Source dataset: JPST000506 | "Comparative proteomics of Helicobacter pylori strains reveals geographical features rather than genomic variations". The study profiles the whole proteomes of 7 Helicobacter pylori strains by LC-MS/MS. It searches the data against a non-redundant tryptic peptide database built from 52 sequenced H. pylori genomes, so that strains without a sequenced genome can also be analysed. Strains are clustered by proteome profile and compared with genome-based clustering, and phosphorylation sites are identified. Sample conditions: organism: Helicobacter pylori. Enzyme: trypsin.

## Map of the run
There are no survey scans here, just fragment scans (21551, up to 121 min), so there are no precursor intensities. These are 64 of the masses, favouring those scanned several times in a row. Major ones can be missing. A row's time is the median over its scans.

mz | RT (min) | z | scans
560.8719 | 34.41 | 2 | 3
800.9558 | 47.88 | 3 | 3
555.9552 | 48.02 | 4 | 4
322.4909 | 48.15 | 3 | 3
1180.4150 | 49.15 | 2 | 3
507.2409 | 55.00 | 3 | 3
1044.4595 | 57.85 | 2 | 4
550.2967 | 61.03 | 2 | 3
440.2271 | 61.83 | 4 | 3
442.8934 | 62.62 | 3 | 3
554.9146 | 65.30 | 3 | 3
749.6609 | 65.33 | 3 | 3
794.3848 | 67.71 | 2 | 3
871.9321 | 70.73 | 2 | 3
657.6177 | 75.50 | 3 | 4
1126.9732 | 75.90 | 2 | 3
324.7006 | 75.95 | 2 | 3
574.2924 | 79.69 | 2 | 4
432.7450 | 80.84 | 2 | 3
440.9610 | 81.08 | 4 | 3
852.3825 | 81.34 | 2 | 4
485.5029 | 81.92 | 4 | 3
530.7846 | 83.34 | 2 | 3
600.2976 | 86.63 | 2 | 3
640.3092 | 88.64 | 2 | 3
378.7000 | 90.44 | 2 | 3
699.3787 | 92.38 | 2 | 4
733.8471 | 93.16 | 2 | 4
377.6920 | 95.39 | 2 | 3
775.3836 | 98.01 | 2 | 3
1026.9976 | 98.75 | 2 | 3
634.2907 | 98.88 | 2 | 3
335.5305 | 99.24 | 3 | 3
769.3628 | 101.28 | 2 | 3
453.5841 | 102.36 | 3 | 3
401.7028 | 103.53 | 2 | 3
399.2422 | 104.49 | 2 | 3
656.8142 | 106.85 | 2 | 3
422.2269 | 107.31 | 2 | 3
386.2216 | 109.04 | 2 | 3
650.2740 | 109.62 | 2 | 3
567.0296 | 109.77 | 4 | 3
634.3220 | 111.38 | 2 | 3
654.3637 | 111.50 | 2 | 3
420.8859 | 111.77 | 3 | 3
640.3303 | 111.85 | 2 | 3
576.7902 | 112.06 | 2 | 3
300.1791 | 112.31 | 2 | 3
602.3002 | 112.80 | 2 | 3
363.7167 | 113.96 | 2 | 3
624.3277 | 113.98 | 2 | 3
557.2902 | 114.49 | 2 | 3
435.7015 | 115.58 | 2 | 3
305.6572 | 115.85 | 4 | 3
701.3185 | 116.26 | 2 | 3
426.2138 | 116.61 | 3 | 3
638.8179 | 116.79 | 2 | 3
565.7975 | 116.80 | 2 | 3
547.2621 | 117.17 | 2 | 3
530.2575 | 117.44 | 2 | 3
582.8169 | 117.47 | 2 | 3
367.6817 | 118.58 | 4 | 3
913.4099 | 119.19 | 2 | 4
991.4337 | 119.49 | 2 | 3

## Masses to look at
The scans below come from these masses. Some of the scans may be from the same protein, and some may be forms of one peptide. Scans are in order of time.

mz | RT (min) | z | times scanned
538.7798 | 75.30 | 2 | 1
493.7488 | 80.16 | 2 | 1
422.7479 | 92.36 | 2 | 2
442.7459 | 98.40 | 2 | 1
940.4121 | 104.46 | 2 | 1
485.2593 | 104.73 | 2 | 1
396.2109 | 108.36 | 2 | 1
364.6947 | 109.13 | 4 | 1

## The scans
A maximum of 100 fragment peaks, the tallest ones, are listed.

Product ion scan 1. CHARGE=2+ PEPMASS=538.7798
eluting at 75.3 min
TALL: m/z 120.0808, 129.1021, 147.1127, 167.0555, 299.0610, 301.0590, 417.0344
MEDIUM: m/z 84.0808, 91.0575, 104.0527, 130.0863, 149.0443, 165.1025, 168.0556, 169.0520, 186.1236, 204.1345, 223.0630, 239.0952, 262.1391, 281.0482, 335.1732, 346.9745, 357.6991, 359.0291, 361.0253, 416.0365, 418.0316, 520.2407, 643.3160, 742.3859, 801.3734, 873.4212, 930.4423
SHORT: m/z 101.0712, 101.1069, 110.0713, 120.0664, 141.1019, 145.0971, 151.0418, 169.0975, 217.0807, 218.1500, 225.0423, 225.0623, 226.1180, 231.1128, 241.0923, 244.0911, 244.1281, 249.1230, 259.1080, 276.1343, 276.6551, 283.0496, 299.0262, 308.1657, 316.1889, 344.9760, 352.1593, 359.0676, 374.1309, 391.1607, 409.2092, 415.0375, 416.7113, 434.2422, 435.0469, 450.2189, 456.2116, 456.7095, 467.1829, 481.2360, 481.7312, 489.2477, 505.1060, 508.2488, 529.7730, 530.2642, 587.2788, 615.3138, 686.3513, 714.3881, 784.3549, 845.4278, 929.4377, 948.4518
Sequences that fit:
1. VGSRNEVMGK | 99%
From: a variant or close relative of Zinc protease PqqE (pqqE, O25656)
Assigned peaks: {"147.11": "y_1", "204.13": "y_2", "335.17": "y_3", "434.24": "y_4", "489.25": "y_9++", "244.13": "b_3", "643.32": "b_6", "742.39": "b_7", "873.42": "b_8", "930.44": "b_9", "130.09": "y_1-NH3", "186.12": "y_2-H2O", "226.12": "b_3-H2O", "249.12": "b_5-NH3++", "129.10": "a_2", "714.39": "a_7", "845.43": "a_8", "529.77": "precursor-H2O++", "530.26": "precursor-NH3++", "84.08": "immonium K-NH3", "101.11": "immonium K", "104.05": "immonium M"}

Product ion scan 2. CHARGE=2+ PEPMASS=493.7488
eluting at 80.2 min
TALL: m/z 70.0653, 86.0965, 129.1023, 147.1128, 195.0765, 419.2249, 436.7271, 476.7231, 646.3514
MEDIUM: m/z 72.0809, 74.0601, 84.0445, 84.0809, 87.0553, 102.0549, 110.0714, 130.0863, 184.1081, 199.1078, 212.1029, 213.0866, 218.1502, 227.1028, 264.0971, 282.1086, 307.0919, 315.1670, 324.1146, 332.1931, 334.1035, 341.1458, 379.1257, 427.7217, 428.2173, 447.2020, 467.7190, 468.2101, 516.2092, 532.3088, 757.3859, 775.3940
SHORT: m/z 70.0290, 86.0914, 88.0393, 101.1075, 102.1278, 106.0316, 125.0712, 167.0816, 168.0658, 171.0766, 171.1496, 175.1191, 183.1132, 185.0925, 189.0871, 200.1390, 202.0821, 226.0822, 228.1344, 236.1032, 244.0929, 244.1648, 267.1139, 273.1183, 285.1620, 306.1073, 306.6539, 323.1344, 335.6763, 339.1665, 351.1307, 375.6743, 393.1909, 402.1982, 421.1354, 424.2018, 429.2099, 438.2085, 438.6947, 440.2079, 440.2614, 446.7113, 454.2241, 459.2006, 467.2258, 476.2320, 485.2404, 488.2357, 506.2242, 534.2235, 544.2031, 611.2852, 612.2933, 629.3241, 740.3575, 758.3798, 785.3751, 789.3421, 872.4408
Sequences that fit:
1. NPENLSNAK | 99%
From: Outer membrane protein (BB451_03790, A0AB73QQH9)
Assigned peaks: {"147.11": "y_1", "218.15": "y_2", "332.19": "y_3", "419.22": "y_4", "532.31": "y_5", "646.35": "y_6", "775.39": "y_7", "872.44": "y_8", "436.73": "y_8++", "212.10": "b_2", "341.15": "b_3", "129.10": "y_1-H2O", "130.09": "y_1-NH3", "200.14": "y_2-H2O", "315.17": "y_3-NH3", "402.20": "y_4-NH3", "629.32": "y_6-NH3", "757.39": "y_7-H2O", "427.72": "y_8-H2O++", "428.22": "y_8-NH3++", "195.08": "b_2-NH3", "323.13": "b_3-H2O", "87.06": "a_1", "184.11": "a_2", "485.24": "precursor-NH3++", "199.11": "int PE-CO", "202.08": "int SN", "226.08": "int EN-H2O", "227.10": "int PE", "228.13": "int NL", "244.09": "int EN", "273.12": "int SNA", "429.21": "int NLSN", "70.07": "immonium P", "84.04": "immonium E-H2O", "84.08": "immonium K-NH3", "86.10": "immonium L/I", "101.11": "immonium K", "102.05": "immonium E"}

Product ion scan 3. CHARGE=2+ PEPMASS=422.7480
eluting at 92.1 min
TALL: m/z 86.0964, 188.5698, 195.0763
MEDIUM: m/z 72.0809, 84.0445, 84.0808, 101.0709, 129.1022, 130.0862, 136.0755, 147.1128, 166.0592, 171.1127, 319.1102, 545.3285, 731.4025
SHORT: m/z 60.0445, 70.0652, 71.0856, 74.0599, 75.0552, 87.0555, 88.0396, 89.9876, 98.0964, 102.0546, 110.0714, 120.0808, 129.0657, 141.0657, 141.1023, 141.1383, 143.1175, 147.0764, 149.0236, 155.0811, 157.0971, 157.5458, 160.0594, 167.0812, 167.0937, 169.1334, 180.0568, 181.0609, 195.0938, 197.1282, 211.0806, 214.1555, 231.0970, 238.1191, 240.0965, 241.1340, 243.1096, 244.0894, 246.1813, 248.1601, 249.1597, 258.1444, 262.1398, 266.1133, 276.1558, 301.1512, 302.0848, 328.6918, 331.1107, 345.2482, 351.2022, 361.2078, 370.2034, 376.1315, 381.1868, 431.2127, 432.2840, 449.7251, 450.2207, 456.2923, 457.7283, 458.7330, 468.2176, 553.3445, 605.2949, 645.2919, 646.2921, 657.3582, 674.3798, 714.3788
Sequences that fit:
1. LGQNSVVK | 90%
From: Tat pathway signal protein (C2R72_07680, A0A2T6VL26)
Assigned peaks: {"147.11": "y_1", "246.18": "y_2", "345.25": "y_3", "432.28": "y_4", "674.38": "y_6", "731.40": "y_7", "171.11": "b_2", "129.10": "y_1-H2O", "130.09": "y_1-NH3", "657.36": "y_6-NH3", "328.69": "y_6-H2O++", "714.38": "y_7-NH3", "143.12": "a_2", "301.15": "int NSV", "60.04": "immonium S", "72.08": "immonium V", "84.04": "immonium Q-NH3", "84.08": "immonium K-NH3", "86.10": "immonium L/I", "87.06": "immonium N", "101.07": "immonium Q"}

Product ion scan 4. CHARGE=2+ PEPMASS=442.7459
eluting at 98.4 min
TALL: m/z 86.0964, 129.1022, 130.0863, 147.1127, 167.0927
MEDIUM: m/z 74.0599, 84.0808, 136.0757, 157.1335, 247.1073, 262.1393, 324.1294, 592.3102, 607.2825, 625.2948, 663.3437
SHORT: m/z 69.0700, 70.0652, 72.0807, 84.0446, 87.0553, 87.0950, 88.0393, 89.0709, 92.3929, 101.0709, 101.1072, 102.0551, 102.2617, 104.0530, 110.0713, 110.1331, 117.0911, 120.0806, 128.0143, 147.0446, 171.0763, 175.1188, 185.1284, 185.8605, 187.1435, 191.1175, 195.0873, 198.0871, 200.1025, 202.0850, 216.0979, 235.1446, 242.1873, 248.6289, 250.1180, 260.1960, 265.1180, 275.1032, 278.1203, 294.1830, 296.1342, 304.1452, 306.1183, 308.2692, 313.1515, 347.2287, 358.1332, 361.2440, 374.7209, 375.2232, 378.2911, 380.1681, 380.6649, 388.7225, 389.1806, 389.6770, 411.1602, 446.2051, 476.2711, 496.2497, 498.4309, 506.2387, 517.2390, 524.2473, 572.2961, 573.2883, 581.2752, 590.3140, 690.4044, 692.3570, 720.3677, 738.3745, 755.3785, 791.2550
Sequences that fit:
1. (cam)-HESITLK | 55%
2. H(cam)ESITLK | 35%
From: a variant or close relative of Zinc protease PqqE (pqqE, O25656)
Assigned peaks (first sequence): {"147.11": "y_1", "260.20": "y_2", "361.24": "y_3", "690.40": "y_6", "195.09": "b_1", "324.13": "b_2", "411.16": "b_3", "524.25": "b_4", "625.29": "b_5", "313.15": "b_5++", "738.37": "b_6", "129.10": "y_1-H2O", "130.09": "y_1-NH3", "242.19": "y_2-H2O", "306.12": "b_2-H2O", "506.24": "b_4-H2O", "607.28": "b_5-H2O", "304.15": "b_5-H2O++", "720.37": "b_6-H2O", "167.09": "a_1", "296.13": "a_2", "496.25": "a_4", "74.06": "immonium T", "84.04": "immonium E-H2O", "84.08": "immonium K-NH3", "86.10": "immonium L/I", "101.11": "immonium K", "102.06": "immonium E", "110.07": "immonium H"}

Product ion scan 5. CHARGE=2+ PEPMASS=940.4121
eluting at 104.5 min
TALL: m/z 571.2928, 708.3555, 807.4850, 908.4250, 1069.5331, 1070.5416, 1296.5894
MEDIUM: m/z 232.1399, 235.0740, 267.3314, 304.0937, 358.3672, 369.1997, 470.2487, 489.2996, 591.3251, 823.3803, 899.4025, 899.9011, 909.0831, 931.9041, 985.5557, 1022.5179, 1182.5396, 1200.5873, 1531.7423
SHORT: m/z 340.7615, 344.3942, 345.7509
Sequences that fit:
1. M(ox)SSYVNC(cam)NTVHTTHGR | 99%
From: 2-oxoglutarate ferredoxin oxidoreductase subunit beta (korB, A0A024BZG2)
Assigned peaks: {"232.14": "y_2", "369.20": "y_3", "470.25": "y_4", "571.29": "y_5", "708.36": "y_6", "1022.52": "y_9", "1182.54": "y_10", "1296.59": "y_11", "823.38": "y_14++", "235.07": "b_2", "304.09": "b_3-H2O", "931.90": "precursor-NH3++"}

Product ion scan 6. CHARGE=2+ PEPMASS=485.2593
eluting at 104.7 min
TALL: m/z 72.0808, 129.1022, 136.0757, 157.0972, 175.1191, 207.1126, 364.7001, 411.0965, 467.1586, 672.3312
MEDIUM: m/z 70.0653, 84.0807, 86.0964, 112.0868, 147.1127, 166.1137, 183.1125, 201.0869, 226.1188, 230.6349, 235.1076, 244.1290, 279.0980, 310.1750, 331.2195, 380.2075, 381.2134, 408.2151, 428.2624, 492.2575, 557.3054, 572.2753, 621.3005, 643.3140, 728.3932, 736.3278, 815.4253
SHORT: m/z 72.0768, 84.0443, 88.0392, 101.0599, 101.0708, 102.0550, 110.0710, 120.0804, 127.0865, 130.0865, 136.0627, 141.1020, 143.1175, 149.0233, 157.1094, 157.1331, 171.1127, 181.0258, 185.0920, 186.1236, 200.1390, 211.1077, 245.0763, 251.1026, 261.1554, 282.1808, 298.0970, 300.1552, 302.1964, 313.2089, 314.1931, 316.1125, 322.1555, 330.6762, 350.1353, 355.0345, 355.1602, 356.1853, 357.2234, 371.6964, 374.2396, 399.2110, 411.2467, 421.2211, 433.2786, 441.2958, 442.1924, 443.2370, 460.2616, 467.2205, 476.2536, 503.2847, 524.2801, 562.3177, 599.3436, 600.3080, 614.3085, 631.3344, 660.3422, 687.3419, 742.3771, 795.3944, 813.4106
Sequences that fit:
1. (pyro)-QVVAEERR | 99%
From: Zinc protease PqqE (pqqE, O25656)
Assigned peaks: {"175.12": "y_1", "331.22": "y_2", "460.26": "y_3", "660.34": "y_5", "330.68": "y_5++", "380.21": "y_6++", "211.11": "b_2", "310.18": "b_3", "381.21": "b_4", "795.39": "b_7", "157.11": "y_1-H2O", "313.21": "y_2-H2O", "314.19": "y_2-NH3", "443.24": "y_3-NH3", "572.28": "y_4-NH3", "643.31": "y_5-NH3", "742.38": "y_6-NH3", "371.70": "y_6-NH3++", "84.04": "a_1", "183.11": "a_2", "282.18": "a_3", "476.25": "precursor-H2O++", "300.16": "int VAE", "72.08": "immonium V", "101.07": "immonium Q", "102.06": "immonium E", "112.09": "immonium R-NH3"}

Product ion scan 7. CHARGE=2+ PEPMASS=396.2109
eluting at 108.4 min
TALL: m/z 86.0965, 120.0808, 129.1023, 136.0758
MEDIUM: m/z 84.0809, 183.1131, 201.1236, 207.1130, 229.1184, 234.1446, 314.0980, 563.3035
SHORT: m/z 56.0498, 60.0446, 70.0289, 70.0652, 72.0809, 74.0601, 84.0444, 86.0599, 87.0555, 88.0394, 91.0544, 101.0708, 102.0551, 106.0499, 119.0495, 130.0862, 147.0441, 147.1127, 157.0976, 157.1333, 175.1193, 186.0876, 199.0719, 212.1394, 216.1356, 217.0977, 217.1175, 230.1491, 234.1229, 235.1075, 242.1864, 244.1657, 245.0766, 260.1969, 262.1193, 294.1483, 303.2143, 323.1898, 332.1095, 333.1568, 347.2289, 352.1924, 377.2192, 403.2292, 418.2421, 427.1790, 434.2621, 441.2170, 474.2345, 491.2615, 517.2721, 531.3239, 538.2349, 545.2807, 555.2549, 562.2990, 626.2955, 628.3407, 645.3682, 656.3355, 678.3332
Sequences that fit:
1. LDESLKS | 99%
From: Ribose 5-phosphate isomerase B (BB432_07250, A0A2A6TU56)
Assigned peaks: {"106.05": "y_1", "234.14": "y_2", "347.23": "y_3", "434.26": "y_4", "563.30": "y_5", "678.33": "y_6", "229.12": "b_2", "88.04": "y_1-H2O", "216.14": "y_2-H2O", "217.12": "y_2-NH3", "427.18": "b_4-H2O", "201.12": "a_2", "314.10": "int DES-H2O", "332.11": "int DES", "60.04": "immonium S", "84.04": "immonium E-H2O", "84.08": "immonium K-NH3", "86.10": "immonium L/I", "102.06": "immonium E"}

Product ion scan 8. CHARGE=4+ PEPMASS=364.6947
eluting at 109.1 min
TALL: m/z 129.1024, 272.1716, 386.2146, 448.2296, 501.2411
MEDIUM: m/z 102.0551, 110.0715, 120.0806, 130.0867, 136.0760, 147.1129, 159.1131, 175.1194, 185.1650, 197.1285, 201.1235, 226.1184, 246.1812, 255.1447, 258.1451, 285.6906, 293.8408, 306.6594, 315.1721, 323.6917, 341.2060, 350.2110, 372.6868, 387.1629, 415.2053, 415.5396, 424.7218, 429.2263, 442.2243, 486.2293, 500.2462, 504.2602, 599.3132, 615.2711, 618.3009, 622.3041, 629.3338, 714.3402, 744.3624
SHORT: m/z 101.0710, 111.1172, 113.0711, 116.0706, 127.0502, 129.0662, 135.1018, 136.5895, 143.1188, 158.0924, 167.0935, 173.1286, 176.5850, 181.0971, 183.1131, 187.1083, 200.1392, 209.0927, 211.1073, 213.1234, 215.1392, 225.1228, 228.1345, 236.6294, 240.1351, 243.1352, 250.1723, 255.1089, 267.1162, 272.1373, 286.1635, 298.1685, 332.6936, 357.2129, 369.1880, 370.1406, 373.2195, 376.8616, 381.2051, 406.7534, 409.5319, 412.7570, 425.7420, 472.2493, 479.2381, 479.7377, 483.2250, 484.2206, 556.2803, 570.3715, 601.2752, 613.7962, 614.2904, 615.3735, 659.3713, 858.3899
Sequences that fit:
1. LVDRDIDKDNPR | 99%
From: 4-hydroxybenzoate polyprenyltransferase (ubiA, A0AAD1DCP8)
Assigned peaks: {"175.12": "y_1", "272.17": "y_2", "136.59": "y_2++", "386.21": "y_3", "501.24": "y_4", "629.33": "y_5", "315.17": "y_5++", "744.36": "y_6", "372.69": "y_6++", "429.23": "y_7++", "376.86": "y_9+++", "622.30": "y_10++", "415.21": "y_10+++", "448.23": "y_11+++", "599.31": "b_5", "158.09": "y_1-NH3", "255.14": "y_2-NH3", "369.19": "y_3-NH3", "483.23": "y_4-H2O", "306.66": "y_5-NH3++", "556.28": "y_9-NH3++", "613.80": "y_10-NH3++", "185.17": "a_2", "357.21": "int IDK", "387.16": "int DRD", "486.23": "int VDRD", "500.25": "int DRDI", "415.54": "y_10+++ 13C"}

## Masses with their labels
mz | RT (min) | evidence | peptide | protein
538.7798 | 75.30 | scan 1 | VGSRNEVMGK | a variant or close relative of pqqE
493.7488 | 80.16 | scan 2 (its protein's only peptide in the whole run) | NPENLSNAK | Outer membrane protein (A0AB73QQH9) (rests on one peptide)
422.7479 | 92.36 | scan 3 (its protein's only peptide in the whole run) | LGQNSVVK | Tat pathway signal protein (A0A2T6VL26) (rests on one peptide)
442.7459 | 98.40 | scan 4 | (cam)-HESITLK (site uncertain) | a variant or close relative of pqqE
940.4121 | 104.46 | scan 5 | M(ox)SSYVNC(cam)NTVHTTHGR | korB
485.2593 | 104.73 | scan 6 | (pyro)-QVVAEERR | pqqE
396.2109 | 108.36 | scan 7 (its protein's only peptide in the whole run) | LDESLKS | Ribose 5-phosphate isomerase B (A0A2A6TU56) (rests on one peptide)
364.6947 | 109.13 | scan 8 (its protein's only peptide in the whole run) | LVDRDIDKDNPR | ubiA (rests on one peptide)

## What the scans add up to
- Scans 1, 4 and 6: 3 peptides of Zinc protease PqqE (pqqE, O25656) or of its close relatives.